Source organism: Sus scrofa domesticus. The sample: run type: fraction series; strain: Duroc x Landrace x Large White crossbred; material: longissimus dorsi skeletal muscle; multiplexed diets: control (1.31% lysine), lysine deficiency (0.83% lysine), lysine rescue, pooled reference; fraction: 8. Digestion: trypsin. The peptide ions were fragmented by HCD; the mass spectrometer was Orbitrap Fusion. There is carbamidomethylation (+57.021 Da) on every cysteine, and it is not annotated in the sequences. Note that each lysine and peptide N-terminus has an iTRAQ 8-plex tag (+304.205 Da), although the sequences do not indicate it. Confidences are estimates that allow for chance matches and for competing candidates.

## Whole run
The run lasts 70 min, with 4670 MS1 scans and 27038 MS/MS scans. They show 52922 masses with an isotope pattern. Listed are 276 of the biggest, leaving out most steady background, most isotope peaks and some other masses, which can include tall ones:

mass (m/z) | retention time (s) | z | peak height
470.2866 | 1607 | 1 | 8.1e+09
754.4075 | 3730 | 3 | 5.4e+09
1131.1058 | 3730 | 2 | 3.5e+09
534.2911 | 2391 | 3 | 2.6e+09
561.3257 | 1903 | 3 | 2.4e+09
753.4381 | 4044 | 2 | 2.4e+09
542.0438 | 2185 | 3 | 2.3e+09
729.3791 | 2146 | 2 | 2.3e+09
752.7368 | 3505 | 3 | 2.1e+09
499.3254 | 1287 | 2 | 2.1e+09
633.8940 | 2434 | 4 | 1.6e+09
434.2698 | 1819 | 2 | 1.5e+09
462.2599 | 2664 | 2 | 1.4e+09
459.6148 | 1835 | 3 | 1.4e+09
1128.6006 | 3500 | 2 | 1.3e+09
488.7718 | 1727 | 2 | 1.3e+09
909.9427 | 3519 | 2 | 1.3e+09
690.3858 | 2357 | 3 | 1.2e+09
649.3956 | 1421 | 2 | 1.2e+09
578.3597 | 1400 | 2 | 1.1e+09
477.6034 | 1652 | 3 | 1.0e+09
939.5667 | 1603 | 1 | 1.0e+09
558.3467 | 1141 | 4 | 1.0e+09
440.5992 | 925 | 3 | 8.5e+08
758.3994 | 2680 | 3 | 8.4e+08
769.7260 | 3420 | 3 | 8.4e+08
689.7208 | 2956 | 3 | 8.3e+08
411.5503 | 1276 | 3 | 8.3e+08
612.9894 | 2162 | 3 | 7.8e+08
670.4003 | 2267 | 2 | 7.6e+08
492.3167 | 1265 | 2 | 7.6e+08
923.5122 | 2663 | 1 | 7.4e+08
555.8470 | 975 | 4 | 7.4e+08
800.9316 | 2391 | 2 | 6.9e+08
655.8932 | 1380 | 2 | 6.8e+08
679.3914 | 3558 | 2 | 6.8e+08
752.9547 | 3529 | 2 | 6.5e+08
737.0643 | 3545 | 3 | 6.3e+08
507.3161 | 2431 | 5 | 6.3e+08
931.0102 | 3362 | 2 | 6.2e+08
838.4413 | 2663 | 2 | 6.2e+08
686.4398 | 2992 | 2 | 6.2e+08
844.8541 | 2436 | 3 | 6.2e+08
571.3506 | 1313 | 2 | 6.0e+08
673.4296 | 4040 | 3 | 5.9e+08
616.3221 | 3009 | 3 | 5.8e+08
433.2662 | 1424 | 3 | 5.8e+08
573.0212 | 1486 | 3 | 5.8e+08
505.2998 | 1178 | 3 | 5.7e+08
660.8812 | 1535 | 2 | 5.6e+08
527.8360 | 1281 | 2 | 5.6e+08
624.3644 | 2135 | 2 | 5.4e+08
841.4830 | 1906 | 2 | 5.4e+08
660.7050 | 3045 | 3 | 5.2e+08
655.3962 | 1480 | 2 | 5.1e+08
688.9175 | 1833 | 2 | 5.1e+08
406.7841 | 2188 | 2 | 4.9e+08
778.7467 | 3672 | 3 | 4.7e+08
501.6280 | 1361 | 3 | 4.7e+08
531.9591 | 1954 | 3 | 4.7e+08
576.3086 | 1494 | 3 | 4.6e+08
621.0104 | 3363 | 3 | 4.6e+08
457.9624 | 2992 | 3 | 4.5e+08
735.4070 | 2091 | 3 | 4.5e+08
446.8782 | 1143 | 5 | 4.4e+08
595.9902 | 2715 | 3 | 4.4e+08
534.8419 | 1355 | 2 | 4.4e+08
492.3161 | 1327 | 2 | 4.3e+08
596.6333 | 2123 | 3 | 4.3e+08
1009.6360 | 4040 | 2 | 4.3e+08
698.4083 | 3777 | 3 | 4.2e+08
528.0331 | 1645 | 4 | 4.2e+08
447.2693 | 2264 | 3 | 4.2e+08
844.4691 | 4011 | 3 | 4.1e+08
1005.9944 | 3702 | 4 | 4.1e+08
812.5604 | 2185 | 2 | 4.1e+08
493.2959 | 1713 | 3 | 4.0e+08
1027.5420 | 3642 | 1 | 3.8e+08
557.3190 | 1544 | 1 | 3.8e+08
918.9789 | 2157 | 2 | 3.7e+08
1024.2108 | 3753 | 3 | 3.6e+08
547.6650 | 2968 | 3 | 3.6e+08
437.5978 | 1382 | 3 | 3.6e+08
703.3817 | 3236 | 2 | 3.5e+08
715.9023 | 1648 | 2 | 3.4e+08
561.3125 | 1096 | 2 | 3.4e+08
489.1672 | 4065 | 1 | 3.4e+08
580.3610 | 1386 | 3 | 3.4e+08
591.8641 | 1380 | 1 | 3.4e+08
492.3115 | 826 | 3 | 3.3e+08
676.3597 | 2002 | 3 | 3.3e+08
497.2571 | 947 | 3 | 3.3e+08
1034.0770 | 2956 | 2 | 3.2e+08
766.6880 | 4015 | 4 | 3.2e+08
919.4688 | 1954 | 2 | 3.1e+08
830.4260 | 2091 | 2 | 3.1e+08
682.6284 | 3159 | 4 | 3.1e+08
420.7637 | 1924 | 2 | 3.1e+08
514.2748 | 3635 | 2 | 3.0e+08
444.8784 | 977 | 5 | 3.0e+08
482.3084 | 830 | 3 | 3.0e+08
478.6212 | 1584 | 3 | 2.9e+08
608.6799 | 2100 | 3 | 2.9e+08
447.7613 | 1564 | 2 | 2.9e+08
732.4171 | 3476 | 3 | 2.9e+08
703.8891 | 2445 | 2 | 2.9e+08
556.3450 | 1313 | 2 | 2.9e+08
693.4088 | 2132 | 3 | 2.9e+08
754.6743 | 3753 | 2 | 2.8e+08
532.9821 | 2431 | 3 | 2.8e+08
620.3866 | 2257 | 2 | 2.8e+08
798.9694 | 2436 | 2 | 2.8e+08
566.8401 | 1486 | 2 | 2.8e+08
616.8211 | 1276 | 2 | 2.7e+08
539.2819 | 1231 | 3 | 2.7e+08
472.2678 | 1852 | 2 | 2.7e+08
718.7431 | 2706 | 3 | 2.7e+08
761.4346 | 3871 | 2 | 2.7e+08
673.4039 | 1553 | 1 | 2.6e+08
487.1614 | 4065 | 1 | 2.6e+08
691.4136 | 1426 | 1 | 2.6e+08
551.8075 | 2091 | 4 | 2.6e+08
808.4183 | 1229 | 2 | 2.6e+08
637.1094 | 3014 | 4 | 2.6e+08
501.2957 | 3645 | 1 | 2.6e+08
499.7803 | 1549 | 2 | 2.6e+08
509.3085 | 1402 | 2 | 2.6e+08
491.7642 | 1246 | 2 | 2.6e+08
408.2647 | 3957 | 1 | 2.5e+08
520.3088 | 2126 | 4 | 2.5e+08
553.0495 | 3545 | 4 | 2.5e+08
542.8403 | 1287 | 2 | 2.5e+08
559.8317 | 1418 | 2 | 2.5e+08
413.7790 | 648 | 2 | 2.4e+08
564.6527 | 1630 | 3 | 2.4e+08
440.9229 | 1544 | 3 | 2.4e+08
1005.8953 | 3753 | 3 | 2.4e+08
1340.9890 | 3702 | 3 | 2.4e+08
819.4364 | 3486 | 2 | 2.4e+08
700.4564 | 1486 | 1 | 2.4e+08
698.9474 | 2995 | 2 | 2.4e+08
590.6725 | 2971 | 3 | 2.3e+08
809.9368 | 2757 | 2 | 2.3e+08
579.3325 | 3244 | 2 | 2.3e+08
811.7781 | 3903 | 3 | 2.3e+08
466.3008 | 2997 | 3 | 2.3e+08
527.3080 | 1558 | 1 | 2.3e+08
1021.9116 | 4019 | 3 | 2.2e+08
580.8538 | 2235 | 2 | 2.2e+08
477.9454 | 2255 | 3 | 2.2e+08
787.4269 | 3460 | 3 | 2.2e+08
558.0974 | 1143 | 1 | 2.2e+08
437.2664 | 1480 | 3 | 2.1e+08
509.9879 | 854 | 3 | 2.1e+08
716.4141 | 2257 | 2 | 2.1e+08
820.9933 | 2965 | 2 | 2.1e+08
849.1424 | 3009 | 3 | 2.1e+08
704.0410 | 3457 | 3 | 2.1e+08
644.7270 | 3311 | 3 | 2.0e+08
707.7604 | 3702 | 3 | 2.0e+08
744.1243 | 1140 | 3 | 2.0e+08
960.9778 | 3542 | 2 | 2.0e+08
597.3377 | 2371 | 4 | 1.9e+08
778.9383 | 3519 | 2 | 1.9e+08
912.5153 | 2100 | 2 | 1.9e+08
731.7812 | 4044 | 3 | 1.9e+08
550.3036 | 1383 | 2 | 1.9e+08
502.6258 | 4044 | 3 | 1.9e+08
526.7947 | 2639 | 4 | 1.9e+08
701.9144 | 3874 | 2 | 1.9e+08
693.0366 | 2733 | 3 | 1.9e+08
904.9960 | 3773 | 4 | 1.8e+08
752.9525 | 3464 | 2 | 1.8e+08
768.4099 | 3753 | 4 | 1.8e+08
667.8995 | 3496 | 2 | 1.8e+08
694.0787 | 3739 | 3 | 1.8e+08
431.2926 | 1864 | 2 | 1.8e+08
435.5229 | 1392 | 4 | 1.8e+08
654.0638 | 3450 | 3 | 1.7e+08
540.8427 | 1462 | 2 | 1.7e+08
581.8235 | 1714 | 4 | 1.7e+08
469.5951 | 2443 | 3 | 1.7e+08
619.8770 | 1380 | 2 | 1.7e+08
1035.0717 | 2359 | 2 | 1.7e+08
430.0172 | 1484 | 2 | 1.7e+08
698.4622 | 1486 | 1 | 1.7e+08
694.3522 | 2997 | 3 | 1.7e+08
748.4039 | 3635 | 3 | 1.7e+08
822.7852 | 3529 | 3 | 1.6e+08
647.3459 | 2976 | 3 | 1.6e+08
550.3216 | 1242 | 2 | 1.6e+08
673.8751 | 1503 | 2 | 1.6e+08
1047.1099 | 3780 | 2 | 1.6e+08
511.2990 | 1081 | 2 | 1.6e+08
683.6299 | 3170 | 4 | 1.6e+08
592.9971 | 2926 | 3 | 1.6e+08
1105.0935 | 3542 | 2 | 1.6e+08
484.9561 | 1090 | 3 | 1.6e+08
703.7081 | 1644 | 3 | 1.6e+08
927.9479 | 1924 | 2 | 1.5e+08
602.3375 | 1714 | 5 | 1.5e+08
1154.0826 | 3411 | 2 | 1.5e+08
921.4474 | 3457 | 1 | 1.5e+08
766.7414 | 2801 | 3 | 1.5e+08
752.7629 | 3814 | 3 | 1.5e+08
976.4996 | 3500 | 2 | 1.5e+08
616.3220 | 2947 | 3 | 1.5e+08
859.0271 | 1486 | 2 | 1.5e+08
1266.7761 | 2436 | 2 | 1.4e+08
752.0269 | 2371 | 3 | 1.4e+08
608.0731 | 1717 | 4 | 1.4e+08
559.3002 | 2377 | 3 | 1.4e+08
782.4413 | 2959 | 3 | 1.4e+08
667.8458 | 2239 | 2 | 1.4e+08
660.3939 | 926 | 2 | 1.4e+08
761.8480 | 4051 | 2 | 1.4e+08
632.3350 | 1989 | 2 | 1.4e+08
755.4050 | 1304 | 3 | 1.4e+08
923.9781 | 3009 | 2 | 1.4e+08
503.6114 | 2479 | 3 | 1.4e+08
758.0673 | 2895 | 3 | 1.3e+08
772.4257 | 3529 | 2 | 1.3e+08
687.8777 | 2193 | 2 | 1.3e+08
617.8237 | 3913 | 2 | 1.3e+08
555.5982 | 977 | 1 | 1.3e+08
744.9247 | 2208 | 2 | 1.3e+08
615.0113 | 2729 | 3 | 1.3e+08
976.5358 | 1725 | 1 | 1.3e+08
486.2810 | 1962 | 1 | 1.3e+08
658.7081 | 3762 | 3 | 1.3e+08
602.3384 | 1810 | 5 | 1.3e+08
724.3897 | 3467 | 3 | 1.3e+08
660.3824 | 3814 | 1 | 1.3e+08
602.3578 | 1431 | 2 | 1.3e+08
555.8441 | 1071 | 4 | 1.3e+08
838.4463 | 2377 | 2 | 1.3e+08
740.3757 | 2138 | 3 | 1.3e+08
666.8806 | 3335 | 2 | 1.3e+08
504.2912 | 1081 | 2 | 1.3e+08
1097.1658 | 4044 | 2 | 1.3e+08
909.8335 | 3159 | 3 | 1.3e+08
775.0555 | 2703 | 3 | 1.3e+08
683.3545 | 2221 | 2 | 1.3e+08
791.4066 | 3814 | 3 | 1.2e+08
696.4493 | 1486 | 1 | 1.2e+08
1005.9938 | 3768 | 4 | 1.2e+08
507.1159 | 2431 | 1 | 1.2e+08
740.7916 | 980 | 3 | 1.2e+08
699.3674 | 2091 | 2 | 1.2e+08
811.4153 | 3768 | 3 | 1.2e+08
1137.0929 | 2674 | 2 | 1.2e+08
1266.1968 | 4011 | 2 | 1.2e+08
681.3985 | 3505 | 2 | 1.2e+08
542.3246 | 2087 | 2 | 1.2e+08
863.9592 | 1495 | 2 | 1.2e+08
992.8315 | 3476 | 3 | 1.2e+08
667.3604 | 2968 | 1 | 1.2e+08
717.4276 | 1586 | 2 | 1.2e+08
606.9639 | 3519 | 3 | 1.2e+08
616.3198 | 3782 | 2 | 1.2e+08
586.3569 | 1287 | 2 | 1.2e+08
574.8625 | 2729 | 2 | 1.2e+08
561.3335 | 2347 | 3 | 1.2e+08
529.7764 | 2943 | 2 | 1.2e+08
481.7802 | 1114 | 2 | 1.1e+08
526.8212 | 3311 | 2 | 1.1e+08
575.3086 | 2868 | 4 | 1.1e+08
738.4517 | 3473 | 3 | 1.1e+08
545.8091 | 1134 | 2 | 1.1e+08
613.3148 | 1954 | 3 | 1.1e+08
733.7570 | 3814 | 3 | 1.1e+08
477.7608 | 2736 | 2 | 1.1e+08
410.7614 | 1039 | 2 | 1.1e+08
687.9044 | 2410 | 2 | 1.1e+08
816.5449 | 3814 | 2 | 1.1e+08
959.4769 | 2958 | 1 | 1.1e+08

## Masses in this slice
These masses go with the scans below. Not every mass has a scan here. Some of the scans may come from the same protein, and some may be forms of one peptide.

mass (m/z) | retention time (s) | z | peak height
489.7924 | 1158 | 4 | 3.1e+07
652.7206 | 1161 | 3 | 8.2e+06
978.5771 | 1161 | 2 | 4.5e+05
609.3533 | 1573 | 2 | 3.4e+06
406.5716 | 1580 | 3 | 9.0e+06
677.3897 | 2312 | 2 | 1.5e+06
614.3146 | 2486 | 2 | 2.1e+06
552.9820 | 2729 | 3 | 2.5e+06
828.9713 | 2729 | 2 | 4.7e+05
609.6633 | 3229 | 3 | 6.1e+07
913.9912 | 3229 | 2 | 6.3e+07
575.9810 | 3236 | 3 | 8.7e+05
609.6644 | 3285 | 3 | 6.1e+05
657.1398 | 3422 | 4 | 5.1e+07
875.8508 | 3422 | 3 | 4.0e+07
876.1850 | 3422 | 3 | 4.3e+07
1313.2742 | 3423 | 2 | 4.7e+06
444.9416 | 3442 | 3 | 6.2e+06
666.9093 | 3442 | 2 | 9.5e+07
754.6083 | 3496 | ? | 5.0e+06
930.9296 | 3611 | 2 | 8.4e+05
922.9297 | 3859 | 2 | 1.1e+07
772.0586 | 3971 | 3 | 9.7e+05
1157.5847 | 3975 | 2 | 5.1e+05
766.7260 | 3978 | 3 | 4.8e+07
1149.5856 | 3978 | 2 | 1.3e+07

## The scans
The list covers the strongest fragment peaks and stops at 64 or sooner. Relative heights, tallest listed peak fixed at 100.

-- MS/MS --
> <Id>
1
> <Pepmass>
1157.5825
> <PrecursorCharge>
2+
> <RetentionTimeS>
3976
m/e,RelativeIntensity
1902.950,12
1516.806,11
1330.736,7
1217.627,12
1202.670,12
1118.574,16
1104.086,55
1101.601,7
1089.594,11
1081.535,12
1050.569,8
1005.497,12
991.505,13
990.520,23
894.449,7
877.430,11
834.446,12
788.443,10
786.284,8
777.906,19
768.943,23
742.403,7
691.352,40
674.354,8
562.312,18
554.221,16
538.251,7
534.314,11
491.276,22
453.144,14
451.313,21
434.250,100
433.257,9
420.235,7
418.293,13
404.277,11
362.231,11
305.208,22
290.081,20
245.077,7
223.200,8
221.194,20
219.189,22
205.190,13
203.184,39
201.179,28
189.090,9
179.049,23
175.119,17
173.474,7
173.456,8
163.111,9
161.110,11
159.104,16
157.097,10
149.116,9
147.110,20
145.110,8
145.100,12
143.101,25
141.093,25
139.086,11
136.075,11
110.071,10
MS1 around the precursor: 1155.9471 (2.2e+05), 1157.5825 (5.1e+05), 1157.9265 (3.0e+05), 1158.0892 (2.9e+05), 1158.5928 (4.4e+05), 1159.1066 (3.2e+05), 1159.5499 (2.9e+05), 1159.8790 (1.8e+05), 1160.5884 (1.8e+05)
Peptide call: no peptide assigned

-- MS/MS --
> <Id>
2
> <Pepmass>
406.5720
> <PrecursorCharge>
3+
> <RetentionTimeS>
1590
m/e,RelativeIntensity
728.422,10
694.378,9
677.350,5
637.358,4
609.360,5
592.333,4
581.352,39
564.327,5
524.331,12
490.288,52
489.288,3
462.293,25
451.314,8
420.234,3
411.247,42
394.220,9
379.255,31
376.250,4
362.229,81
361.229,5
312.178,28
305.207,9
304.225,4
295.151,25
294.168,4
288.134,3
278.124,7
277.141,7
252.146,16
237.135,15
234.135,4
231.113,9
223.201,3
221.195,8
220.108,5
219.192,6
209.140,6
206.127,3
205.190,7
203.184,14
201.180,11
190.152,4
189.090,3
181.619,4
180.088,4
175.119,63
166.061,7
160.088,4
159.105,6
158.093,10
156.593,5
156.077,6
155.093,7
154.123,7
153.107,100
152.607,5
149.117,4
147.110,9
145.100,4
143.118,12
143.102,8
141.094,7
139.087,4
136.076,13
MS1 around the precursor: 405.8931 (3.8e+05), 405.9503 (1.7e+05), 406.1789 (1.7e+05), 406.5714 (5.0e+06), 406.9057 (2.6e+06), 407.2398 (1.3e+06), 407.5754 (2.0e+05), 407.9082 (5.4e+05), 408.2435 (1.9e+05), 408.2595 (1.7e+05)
Peptide call: GQFGIVHR
Confidence: firm, 99%
Alternatives: -
Annotation: y1 at 175.119, y2 at 312.178, y2^2+ at 156.593, y3 at 411.247, y3^2+ at 206.127, y4 at 524.331, y5 at 581.352, y6 at 728.422, b2 at 490.288, b3 at 637.358, b4 at 694.378, y1-NH3 at 158.093, y2-H2O at 294.168, y2-NH3 at 295.151, y3-NH3 at 394.220, y5-NH3 at 564.327, y7-NH3^2+ at 420.234, b4-NH3 at 677.350, parent^2+ at 609.360, int. VH-CO at 209.140, int. VH at 237.135

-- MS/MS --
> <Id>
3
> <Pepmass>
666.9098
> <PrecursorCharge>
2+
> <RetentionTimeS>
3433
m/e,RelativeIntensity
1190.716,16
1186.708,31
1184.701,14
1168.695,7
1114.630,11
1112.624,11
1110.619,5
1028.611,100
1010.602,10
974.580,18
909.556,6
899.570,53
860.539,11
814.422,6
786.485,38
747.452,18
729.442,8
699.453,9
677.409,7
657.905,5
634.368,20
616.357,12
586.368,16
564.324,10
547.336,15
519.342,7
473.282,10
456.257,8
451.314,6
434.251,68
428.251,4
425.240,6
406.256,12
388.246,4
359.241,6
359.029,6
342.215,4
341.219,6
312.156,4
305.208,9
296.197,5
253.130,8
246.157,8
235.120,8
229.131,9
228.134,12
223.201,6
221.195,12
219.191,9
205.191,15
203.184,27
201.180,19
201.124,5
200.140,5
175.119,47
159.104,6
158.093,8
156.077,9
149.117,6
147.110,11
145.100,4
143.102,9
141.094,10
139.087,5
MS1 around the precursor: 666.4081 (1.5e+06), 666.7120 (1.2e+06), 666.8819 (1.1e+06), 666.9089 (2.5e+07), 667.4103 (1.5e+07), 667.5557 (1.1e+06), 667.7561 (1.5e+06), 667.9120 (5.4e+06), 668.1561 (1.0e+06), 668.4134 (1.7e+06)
Peptide call: EISILNIAR
Confidence: firm, 99%
Alternatives: -
Annotation: y1 at 175.119, y2 at 246.157, y3 at 359.241, y4 at 473.282, y5 at 586.368, y6 at 699.453, y7 at 786.485, y8 at 899.570, b1 at 434.251, b2 at 547.336, b3 at 634.368, b4 at 747.452, b5 at 860.539, b6 at 974.580, y1-NH3 at 158.093, y2-NH3 at 229.131, y3-NH3 at 342.215, y4-NH3 at 456.257, b3-H2O at 616.357, b4-H2O at 729.442, a1 at 406.256, a2 at 519.342, parent-H2O^2+ at 657.905, int. LN-CO at 200.140, int. IS at 201.124, int. LN at 228.134, int. ILN at 341.219, int. SILN at 428.251

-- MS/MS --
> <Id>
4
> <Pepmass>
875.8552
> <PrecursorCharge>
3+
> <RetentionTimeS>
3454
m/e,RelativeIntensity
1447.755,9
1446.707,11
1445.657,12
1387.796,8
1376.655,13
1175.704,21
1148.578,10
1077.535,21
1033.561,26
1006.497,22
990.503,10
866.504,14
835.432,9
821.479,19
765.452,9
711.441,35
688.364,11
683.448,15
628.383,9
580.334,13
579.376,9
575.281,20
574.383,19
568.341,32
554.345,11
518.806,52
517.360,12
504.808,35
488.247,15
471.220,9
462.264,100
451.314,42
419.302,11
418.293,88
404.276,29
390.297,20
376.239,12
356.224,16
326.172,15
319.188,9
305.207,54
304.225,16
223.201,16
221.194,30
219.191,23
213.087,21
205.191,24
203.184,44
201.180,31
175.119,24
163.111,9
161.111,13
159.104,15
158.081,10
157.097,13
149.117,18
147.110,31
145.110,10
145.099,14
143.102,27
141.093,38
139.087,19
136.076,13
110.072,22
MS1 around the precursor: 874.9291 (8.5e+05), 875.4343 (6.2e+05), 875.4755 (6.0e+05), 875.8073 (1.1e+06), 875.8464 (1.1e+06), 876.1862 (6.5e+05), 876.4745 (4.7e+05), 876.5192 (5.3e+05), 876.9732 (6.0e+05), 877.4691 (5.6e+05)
Peptide call: IPFSGKPDPVITWQK
Confidence: firm, 99%
Alternatives: -
Annotation: y1 at 451.314, y2 at 579.376, y3 at 765.452, y4 at 866.504, y7 at 1175.704, y9 at 1387.796, b1 at 418.293, a1 at 390.297

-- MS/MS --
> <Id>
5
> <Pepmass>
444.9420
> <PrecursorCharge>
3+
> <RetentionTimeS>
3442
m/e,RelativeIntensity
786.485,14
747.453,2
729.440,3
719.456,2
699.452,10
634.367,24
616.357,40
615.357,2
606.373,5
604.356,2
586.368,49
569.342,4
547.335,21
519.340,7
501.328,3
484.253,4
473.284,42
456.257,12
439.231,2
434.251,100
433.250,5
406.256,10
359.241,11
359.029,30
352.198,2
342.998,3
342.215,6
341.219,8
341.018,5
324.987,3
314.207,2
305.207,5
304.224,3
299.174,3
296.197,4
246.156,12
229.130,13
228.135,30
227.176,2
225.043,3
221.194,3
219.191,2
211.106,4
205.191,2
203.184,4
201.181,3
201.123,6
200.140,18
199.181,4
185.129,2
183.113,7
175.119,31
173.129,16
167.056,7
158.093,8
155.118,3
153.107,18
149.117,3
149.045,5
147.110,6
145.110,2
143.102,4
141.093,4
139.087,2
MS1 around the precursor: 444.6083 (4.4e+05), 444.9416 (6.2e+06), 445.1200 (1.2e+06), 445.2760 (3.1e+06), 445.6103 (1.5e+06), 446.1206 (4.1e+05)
Same neutral mass as scan 3, in a different charge state and at about the same time. Recurring here: scan 3's b4, y1, y2, y3, y4, y5, y6 and y7.
Peptide call: EISILNIAR
Confidence: firm, 99%
Alternatives: -
Annotation: y1 at 175.119, y2 at 246.156, y3 at 359.241, y4 at 473.284, y5 at 586.368, y6 at 699.452, y7 at 786.485, b2 at 547.335, b3 at 634.367, b4 at 747.453, y1-NH3 at 158.093, y2-NH3 at 229.130, y3-NH3 at 342.215, y4-NH3 at 456.257, y5-NH3 at 569.342, b3-H2O at 616.357, b4-H2O at 729.440, a2 at 519.340, a3 at 606.373, int. IS-CO at 173.129, int. IS-H2O at 183.113, int. IA at 185.129, int. IL-CO at 199.181, int. LN-CO at 200.140, int. IS at 201.123, int. IL at 227.176, int. LN at 228.135, int. ISI-H2O at 296.197, int. NIA at 299.174, int. ISI at 314.207, int. ILN at 341.219

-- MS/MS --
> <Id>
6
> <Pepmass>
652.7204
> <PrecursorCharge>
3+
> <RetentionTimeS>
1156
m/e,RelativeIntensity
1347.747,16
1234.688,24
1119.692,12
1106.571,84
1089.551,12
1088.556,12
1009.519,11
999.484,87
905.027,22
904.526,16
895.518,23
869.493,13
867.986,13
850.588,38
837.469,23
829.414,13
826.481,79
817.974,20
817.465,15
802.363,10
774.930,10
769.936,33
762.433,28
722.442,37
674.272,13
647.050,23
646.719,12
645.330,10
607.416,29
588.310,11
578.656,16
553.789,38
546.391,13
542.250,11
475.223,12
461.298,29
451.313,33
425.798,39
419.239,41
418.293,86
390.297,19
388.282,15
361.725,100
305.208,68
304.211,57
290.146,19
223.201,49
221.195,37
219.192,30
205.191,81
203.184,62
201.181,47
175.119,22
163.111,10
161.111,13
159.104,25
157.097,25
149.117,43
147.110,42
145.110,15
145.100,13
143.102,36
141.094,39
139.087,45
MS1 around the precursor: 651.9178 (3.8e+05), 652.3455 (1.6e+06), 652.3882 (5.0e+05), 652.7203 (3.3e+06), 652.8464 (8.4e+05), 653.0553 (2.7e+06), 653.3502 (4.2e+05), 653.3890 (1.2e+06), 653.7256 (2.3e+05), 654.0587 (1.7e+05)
Peptide call: IKPGDDDRK
Confidence: firm, 99%
Alternatives: -
Annotation: y1 at 451.313, y2 at 607.416, y2^2+ at 304.211, y3 at 722.442, y3^2+ at 361.725, y4 at 837.469, y4^2+ at 419.239, y6 at 1009.519, y7 at 1106.571, y7^2+ at 553.789, y8^2+ at 769.936, b1 at 418.293, b2 at 850.588, b2^2+ at 425.798, b5 at 1119.692, y7-H2O at 1088.556, y7-NH3 at 1089.551, a1 at 390.297, parent-H2O^3+ at 646.719, parent-NH3^3+ at 647.050

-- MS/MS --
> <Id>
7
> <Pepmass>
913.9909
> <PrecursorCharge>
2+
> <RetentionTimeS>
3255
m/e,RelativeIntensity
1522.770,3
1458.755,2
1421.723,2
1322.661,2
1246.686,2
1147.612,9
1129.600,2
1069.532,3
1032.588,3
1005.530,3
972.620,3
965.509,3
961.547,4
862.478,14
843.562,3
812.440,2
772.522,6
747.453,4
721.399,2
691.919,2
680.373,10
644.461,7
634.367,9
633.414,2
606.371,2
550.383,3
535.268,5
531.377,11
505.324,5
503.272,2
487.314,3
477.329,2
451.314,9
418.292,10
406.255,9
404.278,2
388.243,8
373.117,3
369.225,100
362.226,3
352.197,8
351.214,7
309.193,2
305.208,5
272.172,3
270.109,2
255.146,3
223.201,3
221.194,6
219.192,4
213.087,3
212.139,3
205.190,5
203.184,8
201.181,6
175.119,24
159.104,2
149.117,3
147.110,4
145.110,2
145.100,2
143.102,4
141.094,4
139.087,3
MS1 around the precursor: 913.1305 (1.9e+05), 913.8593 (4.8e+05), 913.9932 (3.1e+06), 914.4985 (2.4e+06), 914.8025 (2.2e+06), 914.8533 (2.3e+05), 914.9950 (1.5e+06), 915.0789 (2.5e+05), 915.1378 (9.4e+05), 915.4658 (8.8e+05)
Peptide call: TVELDVADVPDPPR
Confidence: firm, 99%
Alternatives: -
Annotation: y1 at 175.119, y2 at 272.172, y3 at 369.225, y6 at 680.373, y9 at 965.509, y12 at 1322.661, y13 at 1421.723, b1 at 406.255, b2 at 505.324, b3 at 634.367, b4 at 747.453, b5 at 862.478, b6 at 961.547, b7 at 1032.588, b8 at 1147.612, b9 at 1246.686, b11 at 1458.755, y2-NH3 at 255.146, y3-H2O at 351.214, y3-NH3 at 352.197, b2-H2O at 487.314, b8-H2O at 1129.600, a2 at 477.329, a3 at 606.371, int. PD at 213.087

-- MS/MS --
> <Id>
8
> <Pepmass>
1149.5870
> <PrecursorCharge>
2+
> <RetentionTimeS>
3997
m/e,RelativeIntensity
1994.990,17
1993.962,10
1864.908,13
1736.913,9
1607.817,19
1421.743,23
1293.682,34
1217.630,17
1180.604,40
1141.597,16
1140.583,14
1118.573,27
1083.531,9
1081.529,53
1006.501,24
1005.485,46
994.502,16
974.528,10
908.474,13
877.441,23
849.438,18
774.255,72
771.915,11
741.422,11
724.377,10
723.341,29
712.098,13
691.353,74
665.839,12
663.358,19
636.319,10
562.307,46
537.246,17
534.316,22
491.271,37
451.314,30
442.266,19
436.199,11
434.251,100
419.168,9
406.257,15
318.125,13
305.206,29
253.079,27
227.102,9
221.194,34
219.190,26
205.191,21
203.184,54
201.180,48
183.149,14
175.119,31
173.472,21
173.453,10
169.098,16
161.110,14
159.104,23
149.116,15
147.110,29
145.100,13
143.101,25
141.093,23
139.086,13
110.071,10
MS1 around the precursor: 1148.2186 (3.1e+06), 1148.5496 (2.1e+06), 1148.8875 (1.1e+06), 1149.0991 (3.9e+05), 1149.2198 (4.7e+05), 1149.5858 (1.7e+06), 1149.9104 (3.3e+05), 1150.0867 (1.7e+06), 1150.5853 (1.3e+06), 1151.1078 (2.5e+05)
Peptide call: EGAEWQLVSSAISVTTCR
Confidence: firm, 99%
Alternatives: -
Annotation: y1 at 175.119, y3 at 436.199, y4 at 537.246, y5 at 636.319, y6 at 723.341, y9 at 994.502, y10 at 1081.529, y11 at 1180.604, y12 at 1293.682, y13 at 1421.743, y14 at 1607.817, y17 at 1864.908, b1 at 434.251, b2 at 491.271, b3 at 562.307, b4 at 691.353, b5 at 877.441, b6 at 1005.485, b7 at 1118.573, b8 at 1217.630, y2-NH3 at 318.125, y3-NH3 at 419.168, a1 at 406.257, a3 at 534.316, a4 at 663.358, a5 at 849.438, parent-H2O^2+ at 1140.583

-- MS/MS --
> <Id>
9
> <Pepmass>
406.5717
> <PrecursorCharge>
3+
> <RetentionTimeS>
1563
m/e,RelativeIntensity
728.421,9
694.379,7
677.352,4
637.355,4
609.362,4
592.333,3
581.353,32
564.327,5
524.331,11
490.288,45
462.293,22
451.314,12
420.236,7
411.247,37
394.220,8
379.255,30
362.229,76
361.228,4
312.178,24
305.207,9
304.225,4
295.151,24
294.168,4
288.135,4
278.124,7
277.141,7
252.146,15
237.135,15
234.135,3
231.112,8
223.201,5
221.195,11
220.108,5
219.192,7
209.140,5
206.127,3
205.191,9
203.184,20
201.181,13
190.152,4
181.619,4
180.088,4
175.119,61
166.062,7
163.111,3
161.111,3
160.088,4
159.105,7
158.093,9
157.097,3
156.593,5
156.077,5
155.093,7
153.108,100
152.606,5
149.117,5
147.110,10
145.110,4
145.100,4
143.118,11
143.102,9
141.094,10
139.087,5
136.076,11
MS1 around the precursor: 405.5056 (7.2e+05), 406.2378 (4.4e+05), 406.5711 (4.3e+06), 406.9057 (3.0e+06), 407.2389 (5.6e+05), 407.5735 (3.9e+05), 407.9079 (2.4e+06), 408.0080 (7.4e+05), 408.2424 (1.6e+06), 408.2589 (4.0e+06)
The same precursor as scan 2 and at about the same time. Recurring here: that scan's y1, y2, y2^2+, y3, y3^2+, y4, y5 and y6.
Peptide call: GQFGIVHR
Confidence: firm, 99%
Alternatives: -
Annotation: y1 at 175.119, y2 at 312.178, y2^2+ at 156.593, y3 at 411.247, y3^2+ at 206.127, y4 at 524.331, y5 at 581.353, y6 at 728.421, b2 at 490.288, b4 at 694.379, y1-NH3 at 158.093, y2-H2O at 294.168, y2-NH3 at 295.151, y3-NH3 at 394.220, y5-NH3 at 564.327, b4-NH3 at 677.352, a3 at 609.362, int. VH-CO at 209.140, int. VH at 237.135

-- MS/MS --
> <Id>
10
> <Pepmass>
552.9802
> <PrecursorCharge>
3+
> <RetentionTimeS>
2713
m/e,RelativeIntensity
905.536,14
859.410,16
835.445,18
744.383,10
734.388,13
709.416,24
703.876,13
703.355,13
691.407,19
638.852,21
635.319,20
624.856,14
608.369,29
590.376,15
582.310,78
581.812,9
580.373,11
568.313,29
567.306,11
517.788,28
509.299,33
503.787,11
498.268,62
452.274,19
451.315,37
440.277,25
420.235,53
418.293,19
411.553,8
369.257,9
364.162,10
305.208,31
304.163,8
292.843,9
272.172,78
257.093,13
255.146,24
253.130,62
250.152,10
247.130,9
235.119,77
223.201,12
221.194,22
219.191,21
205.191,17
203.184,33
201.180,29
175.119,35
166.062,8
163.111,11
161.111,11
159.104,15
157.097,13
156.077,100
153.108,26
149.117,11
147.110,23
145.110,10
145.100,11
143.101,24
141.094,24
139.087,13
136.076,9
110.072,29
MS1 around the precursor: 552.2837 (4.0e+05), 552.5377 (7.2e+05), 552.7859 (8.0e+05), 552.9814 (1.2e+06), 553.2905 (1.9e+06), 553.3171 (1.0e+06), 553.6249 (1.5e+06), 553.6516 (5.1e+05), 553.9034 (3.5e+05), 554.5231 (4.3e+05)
Peptide call: FGVTITVHPEPR
Confidence: firm, 99%
Alternatives: -
Annotation: y1 at 175.119, y2 at 272.172, y4 at 498.268, y5 at 635.319, y6 at 734.388, y7 at 835.445, b1 at 452.274, b2 at 509.299, b3 at 608.369, b4 at 709.416, y2-NH3 at 255.146, b4-H2O at 691.407, b6-H2O at 905.536, a3 at 580.373, int. HPE at 364.162, imm(H) at 110.072

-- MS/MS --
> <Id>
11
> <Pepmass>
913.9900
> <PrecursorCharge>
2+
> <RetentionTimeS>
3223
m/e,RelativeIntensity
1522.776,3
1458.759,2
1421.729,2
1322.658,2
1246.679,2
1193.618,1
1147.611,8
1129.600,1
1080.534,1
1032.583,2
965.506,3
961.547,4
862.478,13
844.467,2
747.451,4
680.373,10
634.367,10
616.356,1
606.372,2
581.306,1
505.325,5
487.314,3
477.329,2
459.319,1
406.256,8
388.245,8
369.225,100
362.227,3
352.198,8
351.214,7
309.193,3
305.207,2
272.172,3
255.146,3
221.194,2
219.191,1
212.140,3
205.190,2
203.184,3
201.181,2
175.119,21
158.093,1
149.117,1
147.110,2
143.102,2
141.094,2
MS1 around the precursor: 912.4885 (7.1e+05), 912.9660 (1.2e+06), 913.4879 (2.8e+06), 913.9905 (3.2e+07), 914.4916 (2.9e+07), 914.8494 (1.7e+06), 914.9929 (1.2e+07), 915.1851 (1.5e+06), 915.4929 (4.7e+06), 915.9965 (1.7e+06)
Same precursor as scan 7. The peaks in common include scan 7's b11, y1, y2, y3, y6, y9, y12 and y13.
Peptide call: TVELDVADVPDPPR
Confidence: firm, 99%
Alternatives: -
Annotation: y1 at 175.119, y2 at 272.172, y3 at 369.225, y5 at 581.306, y6 at 680.373, y9 at 965.506, y10 at 1080.534, y11 at 1193.618, y12 at 1322.658, y13 at 1421.729, b1 at 406.256, b2 at 505.325, b3 at 634.367, b4 at 747.451, b5 at 862.478, b6 at 961.547, b7 at 1032.583, b8 at 1147.611, b9 at 1246.679, b11 at 1458.759, y1-NH3 at 158.093, y2-NH3 at 255.146, y3-H2O at 351.214, y3-NH3 at 352.198, b2-H2O at 487.314, b3-H2O at 616.356, b5-H2O at 844.467, b8-H2O at 1129.600, a2 at 477.329, a3 at 606.372

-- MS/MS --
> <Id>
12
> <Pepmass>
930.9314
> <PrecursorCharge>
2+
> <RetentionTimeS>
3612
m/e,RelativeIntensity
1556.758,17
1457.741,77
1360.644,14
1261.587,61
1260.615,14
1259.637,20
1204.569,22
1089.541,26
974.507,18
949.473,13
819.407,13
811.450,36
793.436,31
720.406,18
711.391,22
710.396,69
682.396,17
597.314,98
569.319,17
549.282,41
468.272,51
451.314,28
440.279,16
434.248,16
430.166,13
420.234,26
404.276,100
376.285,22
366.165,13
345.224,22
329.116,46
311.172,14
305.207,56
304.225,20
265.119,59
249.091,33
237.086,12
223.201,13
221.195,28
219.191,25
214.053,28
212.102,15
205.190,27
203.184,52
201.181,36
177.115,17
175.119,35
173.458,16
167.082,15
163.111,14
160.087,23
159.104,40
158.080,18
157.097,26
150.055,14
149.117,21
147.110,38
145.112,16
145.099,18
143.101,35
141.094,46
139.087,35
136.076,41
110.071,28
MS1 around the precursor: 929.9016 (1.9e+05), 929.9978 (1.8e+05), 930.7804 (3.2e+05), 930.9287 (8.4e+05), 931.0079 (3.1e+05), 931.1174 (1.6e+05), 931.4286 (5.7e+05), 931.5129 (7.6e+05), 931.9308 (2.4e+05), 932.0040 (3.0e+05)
Peptide call: YEITYDDGVATM[+15.9949]Y
Confidence: firm, 99%
Alternatives: -
Annotation: y2 at 329.116, y3 at 430.166, b1 at 468.272, b2 at 597.314, b3 at 710.396, b4 at 811.450, b5 at 974.507, b6 at 1089.541, b7 at 1204.569, b8 at 1261.587, b9 at 1360.644, y2-CH4SO at 265.119, y3-CH4SO at 366.165, b4-H2O at 793.436, a1 at 440.279, a2 at 569.319, a3 at 682.396, imm(Y) at 136.076

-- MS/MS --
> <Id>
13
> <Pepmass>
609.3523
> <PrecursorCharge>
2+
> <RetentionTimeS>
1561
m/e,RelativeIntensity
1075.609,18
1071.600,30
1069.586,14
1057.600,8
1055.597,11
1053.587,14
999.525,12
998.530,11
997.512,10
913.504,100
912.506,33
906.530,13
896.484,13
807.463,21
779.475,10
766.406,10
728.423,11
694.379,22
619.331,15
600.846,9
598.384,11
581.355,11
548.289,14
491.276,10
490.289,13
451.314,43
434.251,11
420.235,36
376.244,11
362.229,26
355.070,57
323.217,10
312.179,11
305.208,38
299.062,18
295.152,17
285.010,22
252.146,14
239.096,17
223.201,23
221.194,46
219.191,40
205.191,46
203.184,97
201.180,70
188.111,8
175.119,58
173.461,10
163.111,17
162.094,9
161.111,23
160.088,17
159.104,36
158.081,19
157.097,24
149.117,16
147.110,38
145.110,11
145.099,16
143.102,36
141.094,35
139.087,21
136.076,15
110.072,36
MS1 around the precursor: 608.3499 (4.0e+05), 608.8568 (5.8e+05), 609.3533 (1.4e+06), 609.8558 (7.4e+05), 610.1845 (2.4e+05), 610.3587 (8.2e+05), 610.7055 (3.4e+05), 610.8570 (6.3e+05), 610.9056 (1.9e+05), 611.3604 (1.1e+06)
Same neutral mass as scan 9, at another charge and at about the same time. The peaks in common include that scan's b2, b4, y1, y2, y5 and y6.
Peptide call: GQFGIVHR
Confidence: firm, 99%
Alternatives: -
Annotation: y1 at 175.119, y2 at 312.179, y5 at 581.355, y6 at 728.423, b1 at 362.229, b2 at 490.289, b4 at 694.379, b5 at 807.463, b6 at 906.530, y2-NH3 at 295.152, y7-NH3^2+ at 420.235, parent-NH3^2+ at 600.846, imm(H) at 110.072

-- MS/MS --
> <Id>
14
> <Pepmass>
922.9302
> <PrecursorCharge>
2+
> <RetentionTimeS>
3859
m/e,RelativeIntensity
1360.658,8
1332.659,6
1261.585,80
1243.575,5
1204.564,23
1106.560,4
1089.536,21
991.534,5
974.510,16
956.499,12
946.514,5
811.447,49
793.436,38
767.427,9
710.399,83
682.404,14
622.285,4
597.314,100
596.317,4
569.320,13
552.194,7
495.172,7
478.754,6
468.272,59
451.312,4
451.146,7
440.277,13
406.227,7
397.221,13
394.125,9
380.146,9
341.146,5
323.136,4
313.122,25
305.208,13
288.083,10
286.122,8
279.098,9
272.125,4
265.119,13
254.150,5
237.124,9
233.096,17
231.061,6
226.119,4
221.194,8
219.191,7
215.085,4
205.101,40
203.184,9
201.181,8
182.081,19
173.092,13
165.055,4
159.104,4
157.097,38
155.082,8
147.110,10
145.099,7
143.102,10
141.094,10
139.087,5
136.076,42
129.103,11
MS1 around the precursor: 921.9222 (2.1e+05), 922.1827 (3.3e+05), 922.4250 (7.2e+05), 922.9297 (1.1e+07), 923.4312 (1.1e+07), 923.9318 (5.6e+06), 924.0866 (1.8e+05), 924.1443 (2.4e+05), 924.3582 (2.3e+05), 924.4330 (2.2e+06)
Relative to scan 12, the neutral mass is about 16.00 Da lighter. Shared peaks include scan 12's b2, b3, b4, b5, b6, b7, b8 and b9. Shifted by that mass: that scan's y2 to 313.122.
Peptide call: YEITYDDGVATMY
Confidence: firm, 99%
Alternatives: -
Annotation: y1 at 182.081, y2 at 313.122, b1 at 468.272, b2 at 597.314, b3 at 710.399, b4 at 811.447, b5 at 974.510, b6 at 1089.536, b7 at 1204.564, b8 at 1261.585, b9 at 1360.658, b4-H2O at 793.436, b5-H2O at 956.499, b8-H2O at 1243.575, a1 at 440.277, a2 at 569.320, a3 at 682.404, a5 at 946.514, a9 at 1332.659, int. GV-CO at 129.103, int. AT-H2O at 155.082, int. GV at 157.097, int. AT at 173.092, int. TM-CO at 205.101, int. TM-H2O at 215.085, int. DD at 231.061, int. TM at 233.096, int. TY-CO at 237.124, int. TY at 265.119, int. DGV at 272.125, int. YD at 279.098, int. DDG at 288.083, int. TYD at 380.146, int. YDD at 394.125, int. YDDG at 451.146, int. TYDD at 495.172, imm(Y) at 136.076

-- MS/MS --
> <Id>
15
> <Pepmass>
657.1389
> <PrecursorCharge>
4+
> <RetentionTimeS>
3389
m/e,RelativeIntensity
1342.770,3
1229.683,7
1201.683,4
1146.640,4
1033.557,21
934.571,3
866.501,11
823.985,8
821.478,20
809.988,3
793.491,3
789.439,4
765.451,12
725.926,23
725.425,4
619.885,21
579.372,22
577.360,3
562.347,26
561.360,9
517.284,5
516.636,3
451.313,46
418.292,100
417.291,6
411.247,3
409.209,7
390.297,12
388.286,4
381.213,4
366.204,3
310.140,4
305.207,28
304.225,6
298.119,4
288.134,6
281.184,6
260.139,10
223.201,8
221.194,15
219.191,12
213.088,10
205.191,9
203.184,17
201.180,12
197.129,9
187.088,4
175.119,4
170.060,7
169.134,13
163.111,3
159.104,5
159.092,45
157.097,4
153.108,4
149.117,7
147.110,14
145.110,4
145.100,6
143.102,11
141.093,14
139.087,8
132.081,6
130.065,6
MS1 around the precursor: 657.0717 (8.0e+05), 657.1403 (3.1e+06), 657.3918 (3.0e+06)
The same neutral mass as scan 4, in a different charge state. Shared peaks include scan 4's b1, y1, y2, y3 and y4.
Peptide call: IPFSGKPDPVITWQK
Confidence: firm, 99%
Alternatives: -
Annotation: y1 at 451.313, y2 at 579.372, y3 at 765.451, y4 at 866.501, b1 at 418.292, b6^2+ at 619.885, b8^2+ at 725.926, b10^2+ at 823.985, y2-H2O at 561.360, y2-NH3 at 562.347, a1 at 390.297, int. PV-CO at 169.134, int. PV at 197.129, int. PD at 213.088, int. TW-CO at 260.139, int. TW at 288.134, int. PDP at 310.140, int. SGK at 577.360, int. PFSGK at 821.478, imm(W) at 159.092

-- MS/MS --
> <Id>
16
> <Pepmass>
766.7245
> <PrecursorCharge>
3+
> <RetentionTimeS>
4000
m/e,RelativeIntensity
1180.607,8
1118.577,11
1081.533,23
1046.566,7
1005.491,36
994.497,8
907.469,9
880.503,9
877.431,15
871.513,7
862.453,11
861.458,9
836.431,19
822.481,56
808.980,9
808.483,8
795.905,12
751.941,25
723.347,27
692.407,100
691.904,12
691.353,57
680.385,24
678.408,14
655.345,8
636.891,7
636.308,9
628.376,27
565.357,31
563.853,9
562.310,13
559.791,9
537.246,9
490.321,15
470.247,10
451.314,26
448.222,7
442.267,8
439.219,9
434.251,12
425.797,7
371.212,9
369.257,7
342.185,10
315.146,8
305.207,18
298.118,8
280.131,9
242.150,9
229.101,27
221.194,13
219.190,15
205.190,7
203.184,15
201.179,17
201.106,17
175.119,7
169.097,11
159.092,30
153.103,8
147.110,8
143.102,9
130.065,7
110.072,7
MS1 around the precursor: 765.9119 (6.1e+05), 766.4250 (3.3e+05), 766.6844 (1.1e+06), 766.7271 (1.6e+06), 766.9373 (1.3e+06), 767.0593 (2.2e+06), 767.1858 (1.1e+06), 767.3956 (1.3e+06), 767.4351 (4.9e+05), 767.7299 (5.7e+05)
Same neutral mass as scan 8, in a different charge state and at about the same time. Recurring here: that scan's b7, y1, y4, y5, y6, y9, y10 and y11.
Peptide call: EGAEWQLVSSAISVTTCR
Confidence: firm, 99%
Alternatives: -
Annotation: y1 at 175.119, y4 at 537.246, y5 at 636.308, y6 at 723.347, y7 at 836.431, y8 at 907.469, y9 at 994.497, y10 at 1081.533, y11 at 1180.607, b1 at 434.251, b3 at 562.310, b4 at 691.353, b5 at 877.431, b6 at 1005.491, b7 at 1118.577, y14-NH3^2+ at 795.905, imm(W) at 159.092

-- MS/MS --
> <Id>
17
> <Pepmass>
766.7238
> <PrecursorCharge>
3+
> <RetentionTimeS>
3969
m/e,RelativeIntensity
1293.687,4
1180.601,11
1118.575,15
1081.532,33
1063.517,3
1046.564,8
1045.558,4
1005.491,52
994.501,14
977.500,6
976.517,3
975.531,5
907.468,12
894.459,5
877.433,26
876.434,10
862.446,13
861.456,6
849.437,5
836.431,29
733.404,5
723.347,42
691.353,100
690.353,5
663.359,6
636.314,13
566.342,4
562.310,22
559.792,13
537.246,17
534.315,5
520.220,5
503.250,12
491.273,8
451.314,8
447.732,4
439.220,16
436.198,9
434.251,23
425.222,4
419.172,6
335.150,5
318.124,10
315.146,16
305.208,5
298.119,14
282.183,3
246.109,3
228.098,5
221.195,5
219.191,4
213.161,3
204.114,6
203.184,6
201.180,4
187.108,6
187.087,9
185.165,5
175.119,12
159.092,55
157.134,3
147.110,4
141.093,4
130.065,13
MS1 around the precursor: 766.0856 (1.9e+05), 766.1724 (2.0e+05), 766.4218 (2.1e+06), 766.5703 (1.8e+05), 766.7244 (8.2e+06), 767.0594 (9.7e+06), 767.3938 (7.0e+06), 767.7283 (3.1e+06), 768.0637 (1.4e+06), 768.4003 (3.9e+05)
The same precursor as scan 16. The peaks in common include scan 16's y4, y5, y6, y7, y8, y9, y10 and y11.
Peptide call: EGAEWQLVSSAISVTTCR
Confidence: firm, 99%
Alternatives: -
Annotation: y1 at 175.119, y2 at 335.150, y3 at 436.198, y4 at 537.246, y5 at 636.314, y6 at 723.347, y7 at 836.431, y8 at 907.468, y9 at 994.501, y10 at 1081.532, y11 at 1180.601, y12 at 1293.687, b1 at 434.251, b2 at 491.273, b3 at 562.310, b4 at 691.353, b5 at 877.433, b6 at 1005.491, b7 at 1118.575, y2-NH3 at 318.124, y3-NH3 at 419.172, y4-NH3 at 520.220, y10-H2O at 1063.517, a3 at 534.315, a4 at 663.359, a5 at 849.437, a6 at 977.500, int. LV-CO at 185.165, int. VS at 187.108, int. LV at 213.161, int. SSA-H2O at 228.098, int. SSA at 246.109, int. WQ at 315.146, imm(W) at 159.092

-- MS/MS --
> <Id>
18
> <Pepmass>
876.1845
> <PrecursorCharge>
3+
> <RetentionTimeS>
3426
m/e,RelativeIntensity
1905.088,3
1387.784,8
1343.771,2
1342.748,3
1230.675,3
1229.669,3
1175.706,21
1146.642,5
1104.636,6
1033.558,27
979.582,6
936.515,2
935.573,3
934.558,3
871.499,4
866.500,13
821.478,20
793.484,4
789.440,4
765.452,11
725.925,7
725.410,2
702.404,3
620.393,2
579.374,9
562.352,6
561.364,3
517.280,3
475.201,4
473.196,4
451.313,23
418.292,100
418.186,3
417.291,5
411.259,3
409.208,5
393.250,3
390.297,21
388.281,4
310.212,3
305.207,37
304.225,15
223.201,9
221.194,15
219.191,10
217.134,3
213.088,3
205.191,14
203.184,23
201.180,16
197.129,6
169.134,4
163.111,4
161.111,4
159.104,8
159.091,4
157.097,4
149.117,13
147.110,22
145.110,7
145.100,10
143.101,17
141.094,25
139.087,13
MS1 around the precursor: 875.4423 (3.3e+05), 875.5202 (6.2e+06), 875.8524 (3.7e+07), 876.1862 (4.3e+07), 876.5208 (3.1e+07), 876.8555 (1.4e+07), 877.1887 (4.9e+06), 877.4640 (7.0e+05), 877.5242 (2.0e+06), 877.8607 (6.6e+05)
Peptide call: IPFSGKPDPVITWQK selected as M+1
Confidence: firm, 99%
Alternatives: -
Annotation: y1 at 451.313, y2 at 579.374, y3 at 765.452, y4 at 866.500, y5 at 979.582, y7 at 1175.706, y9 at 1387.784, y14^2+ at 1104.636, b1 at 418.292, b8^2+ at 725.925, y2-H2O at 561.364, y2-NH3 at 562.352, a1 at 390.297, int. PVI at 310.212, int. PDPV at 409.208, int. PVIT at 411.259, int. GKPD at 702.404, int. PFSGK at 821.478, imm(W) at 159.091

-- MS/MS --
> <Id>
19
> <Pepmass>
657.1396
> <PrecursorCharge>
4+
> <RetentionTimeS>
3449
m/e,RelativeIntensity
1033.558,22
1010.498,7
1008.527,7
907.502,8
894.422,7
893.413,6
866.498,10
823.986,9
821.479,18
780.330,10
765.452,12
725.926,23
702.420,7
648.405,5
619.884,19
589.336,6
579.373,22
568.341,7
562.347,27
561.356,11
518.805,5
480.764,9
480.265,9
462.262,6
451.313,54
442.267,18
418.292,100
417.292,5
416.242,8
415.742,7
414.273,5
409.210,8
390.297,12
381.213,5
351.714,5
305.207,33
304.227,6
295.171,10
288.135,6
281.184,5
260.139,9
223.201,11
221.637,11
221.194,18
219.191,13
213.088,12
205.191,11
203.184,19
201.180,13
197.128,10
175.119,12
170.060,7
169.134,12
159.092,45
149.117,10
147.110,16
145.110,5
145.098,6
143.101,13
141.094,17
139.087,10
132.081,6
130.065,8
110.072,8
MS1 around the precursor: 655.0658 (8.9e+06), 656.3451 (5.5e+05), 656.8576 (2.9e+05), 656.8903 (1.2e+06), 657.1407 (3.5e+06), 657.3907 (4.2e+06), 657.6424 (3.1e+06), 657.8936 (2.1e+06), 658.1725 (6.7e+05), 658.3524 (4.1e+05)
The same precursor as scan 15. Recurring here: that scan's b1, b6^2+, b8^2+, b10^2+, y1, y2, y3 and y4.
Peptide call: IPFSGKPDPVITWQK
Confidence: firm, 99%
Alternatives: -
Annotation: y1 at 451.313, y2 at 579.373, y3 at 765.452, y4 at 866.498, b1 at 418.292, b6^2+ at 619.884, b8^2+ at 725.926, b10^2+ at 823.986, y2-NH3 at 562.347, a1 at 390.297, int. PFSGK at 821.479, imm(W) at 159.092

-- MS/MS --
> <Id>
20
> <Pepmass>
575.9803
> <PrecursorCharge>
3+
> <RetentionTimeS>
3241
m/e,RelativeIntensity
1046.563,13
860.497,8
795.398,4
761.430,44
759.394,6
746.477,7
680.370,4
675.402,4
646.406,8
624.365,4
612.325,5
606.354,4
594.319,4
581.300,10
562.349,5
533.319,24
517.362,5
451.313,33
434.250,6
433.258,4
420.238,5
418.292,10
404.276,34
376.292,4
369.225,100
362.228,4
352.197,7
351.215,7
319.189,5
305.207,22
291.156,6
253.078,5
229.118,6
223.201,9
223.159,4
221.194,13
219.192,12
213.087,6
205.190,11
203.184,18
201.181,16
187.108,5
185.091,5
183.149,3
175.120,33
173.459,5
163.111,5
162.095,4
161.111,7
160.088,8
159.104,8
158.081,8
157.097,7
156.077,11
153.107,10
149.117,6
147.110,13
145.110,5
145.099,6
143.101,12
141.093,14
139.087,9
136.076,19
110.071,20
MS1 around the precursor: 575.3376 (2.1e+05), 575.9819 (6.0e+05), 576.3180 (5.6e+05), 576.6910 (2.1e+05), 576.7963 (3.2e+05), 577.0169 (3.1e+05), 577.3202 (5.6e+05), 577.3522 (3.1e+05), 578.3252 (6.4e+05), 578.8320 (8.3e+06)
Relative to scan 11, this peptide measures about 101.05 Da lighter. Recurring here: scan 11's y1, y3, y5 and y6. Moved by the same mass: that scan's b2 to 404.276 (b1 here), b3 to 533.319 (b2 here), b4 to 646.406 (b3 here), b5 to 761.430 (b4 here), b6 to 860.497 (b5 here).
Peptide call: VELDVADVPDPPR
Confidence: firm, 99%
Alternatives: -
Annotation: y1 at 175.120, y3 at 369.225, y5 at 581.300, y5^2+ at 291.156, y6 at 680.370, y7 at 795.398, b1 at 404.276, b2 at 533.319, b3 at 646.406, b4 at 761.430, b5 at 860.497, b7 at 1046.563, y3-H2O at 351.215, y3-NH3 at 352.197, a1 at 376.292, int. PD-CO at 185.091, int. PD at 213.087, int. LD at 229.118

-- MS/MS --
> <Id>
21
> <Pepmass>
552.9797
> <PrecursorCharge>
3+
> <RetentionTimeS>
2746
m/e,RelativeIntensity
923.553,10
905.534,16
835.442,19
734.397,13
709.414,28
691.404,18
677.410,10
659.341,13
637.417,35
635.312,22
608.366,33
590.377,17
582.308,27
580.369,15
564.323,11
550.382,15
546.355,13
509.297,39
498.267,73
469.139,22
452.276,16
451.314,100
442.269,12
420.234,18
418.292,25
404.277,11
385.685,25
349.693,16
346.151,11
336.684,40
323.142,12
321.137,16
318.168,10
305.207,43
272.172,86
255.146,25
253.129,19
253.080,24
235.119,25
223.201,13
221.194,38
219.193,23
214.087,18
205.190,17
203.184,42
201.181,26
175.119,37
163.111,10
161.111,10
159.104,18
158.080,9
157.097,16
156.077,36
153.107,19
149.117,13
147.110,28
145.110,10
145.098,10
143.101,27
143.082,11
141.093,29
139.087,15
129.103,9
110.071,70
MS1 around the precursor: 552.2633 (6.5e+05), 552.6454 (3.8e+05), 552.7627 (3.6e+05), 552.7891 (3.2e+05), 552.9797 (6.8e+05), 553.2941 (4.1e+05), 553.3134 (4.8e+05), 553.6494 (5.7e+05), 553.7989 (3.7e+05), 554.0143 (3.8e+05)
Same precursor as scan 10. Recurring here: scan 10's b2, b3, b4, y1, y2, y4, y6 and y7.
Peptide call: FGVTITVHPEPR
Confidence: firm, 99%
Alternatives: -
Annotation: y1 at 175.119, y2 at 272.172, y4 at 498.267, y5^2+ at 318.168, y6 at 734.397, y7 at 835.442, b1 at 452.276, b2 at 509.297, b3 at 608.366, b4 at 709.414, b6 at 923.553, y2-NH3 at 255.146, b4-H2O at 691.404, b6-H2O at 905.534, a3 at 580.369, imm(H) at 110.071

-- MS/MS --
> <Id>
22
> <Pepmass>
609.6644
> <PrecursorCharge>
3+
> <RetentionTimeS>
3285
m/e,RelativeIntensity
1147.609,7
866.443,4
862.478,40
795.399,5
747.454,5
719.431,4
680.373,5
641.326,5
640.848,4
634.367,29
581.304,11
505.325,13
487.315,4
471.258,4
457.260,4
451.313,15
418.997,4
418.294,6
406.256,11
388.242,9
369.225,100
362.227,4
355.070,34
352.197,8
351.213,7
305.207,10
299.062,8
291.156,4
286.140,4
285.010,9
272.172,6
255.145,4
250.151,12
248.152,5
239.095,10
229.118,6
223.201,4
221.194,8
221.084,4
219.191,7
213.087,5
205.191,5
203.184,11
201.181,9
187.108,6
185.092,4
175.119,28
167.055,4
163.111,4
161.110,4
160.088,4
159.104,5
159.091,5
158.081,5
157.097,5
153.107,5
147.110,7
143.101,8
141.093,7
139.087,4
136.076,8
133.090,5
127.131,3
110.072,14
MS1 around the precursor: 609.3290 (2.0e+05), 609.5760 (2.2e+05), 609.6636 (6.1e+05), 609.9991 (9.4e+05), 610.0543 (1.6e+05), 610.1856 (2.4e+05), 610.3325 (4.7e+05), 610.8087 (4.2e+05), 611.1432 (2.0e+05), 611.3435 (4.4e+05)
Same neutral mass as scan 7, at another charge and at about the same time. Shared peaks include that scan's b3, b4, b5, b8, y1, y2, y3 and y6.
Peptide call: TVELDVADVPDPPR
Confidence: firm, 99%
Alternatives: -
Annotation: y1 at 175.119, y2 at 272.172, y3 at 369.225, y5 at 581.304, y5^2+ at 291.156, y6 at 680.373, y7 at 795.399, y8 at 866.443, b1 at 406.256, b2 at 505.325, b3 at 634.367, b4 at 747.454, b5 at 862.478, b8 at 1147.609, y2-NH3 at 255.145, y3-H2O at 351.213, y3-NH3 at 352.197, b2-H2O at 487.315, int. PD-CO at 185.092, int. PD at 213.087, int. VE at 229.118, int. DVA at 286.140

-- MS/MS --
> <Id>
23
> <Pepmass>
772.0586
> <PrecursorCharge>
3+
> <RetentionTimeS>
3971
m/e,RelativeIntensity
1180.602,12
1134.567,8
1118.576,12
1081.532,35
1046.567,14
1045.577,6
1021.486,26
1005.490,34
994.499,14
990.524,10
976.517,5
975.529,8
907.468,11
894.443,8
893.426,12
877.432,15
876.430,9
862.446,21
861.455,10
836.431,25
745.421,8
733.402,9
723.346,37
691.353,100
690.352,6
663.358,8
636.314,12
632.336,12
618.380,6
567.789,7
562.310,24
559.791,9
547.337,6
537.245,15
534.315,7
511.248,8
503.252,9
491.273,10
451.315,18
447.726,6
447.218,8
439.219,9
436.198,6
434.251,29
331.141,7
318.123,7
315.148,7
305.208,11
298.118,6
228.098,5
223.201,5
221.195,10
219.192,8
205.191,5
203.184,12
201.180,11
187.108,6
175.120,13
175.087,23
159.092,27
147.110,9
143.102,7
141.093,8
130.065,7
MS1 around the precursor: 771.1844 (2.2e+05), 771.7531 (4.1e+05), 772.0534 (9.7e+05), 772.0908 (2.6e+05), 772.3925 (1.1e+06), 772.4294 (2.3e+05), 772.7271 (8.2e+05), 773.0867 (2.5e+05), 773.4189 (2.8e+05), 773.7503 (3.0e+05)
Relative to scan 8, this peptide measures about 15.99 Da heavier. Recurring here: scan 8's y1, y3, y4, y5, y6, y9, y10 and y11. Moved by the same mass: scan 8's b5 to 893.426, b6 to 1021.486, b7 to 1134.567.
Peptide call: EGAEW[+15.9949]QLVSSAISVTTCR
Confidence: fair, 70%
Alternatives: none of these [speculative, 30%]
Annotation: y1 at 175.120, y3 at 436.198, y4 at 537.245, y5 at 636.314, y6 at 723.346, y7 at 836.431, y8 at 907.468, y9 at 994.499, y10 at 1081.532, y11 at 1180.602, b1 at 434.251, b2 at 491.273, b3 at 562.310, b4 at 691.353, b5 at 893.426, b6 at 1021.486, b7 at 1134.567, y2-NH3 at 318.123, a3 at 534.315, a4 at 663.358, int. VS at 187.108, int. W[+15.9949]Q at 331.141, imm(W) at 159.092

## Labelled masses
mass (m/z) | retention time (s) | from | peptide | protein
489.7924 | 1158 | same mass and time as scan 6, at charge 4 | IKPGDDDRK | Titin (A0A480SN35)
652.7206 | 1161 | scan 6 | IKPGDDDRK | Titin (A0A480SN35)
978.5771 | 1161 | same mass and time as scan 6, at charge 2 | IKPGDDDRK | Titin (A0A480SN35)
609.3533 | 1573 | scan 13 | GQFGIVHR | Titin (A0A480SN35)
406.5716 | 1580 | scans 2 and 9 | GQFGIVHR | Titin (A0A480SN35)
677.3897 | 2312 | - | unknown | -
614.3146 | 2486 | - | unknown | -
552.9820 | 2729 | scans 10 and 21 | FGVTITVHPEPR | Titin (A0A480SN35)
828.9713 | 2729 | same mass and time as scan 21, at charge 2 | FGVTITVHPEPR | Titin (A0A480SN35)
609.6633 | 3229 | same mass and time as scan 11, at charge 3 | TVELDVADVPDPPR | Titin (A0A480SN35)
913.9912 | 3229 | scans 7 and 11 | TVELDVADVPDPPR | Titin (A0A480SN35)
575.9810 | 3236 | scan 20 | VELDVADVPDPPR | Titin (A0A480SN35)
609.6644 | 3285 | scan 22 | TVELDVADVPDPPR | Titin (A0A480SN35)
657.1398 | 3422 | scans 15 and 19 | IPFSGKPDPVITWQK | Titin (A0A480SN35)
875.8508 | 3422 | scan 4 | IPFSGKPDPVITWQK | Titin (A0A480SN35)
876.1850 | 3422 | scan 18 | IPFSGKPDPVITWQK selected as M+1 | Titin (A0A480SN35)
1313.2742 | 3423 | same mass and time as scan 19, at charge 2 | IPFSGKPDPVITWQK | Titin (A0A480SN35)
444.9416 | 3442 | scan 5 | EISILNIAR | Titin (A0A480SN35)
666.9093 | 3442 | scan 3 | EISILNIAR | Titin (A0A480SN35)
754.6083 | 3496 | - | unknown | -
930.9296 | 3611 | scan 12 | YEITYDDGVATM[+15.9949]Y | Titin (A0A480SN35)
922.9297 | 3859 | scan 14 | YEITYDDGVATMY | Titin (A0A480SN35)
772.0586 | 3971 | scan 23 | EGAEW[+15.9949]QLVSSAISVTTCR (uncertain) | Titin (A0A480SN35), if the peptide is right
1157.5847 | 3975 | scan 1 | unknown | -
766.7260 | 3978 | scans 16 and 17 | EGAEWQLVSSAISVTTCR | Titin (A0A480SN35)
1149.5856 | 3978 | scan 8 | EGAEWQLVSSAISVTTCR | Titin (A0A480SN35)

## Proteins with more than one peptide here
- Scans 2, 3, 4, 5, 6, 7, 8, 9, 10, 11, 12, 13, 14, 15, 16, 17, 18, 19, 20, 21 and 22: 9 peptides of Titin (A0A480SN35). These scans cover residues 25542-25559, 25824-25838, 25888-25901, 26035-26042, 26070-26078, 26390-26402, 26484-26495 and 26505-26513 of its 28113 residues. Scan 23 may belong here too.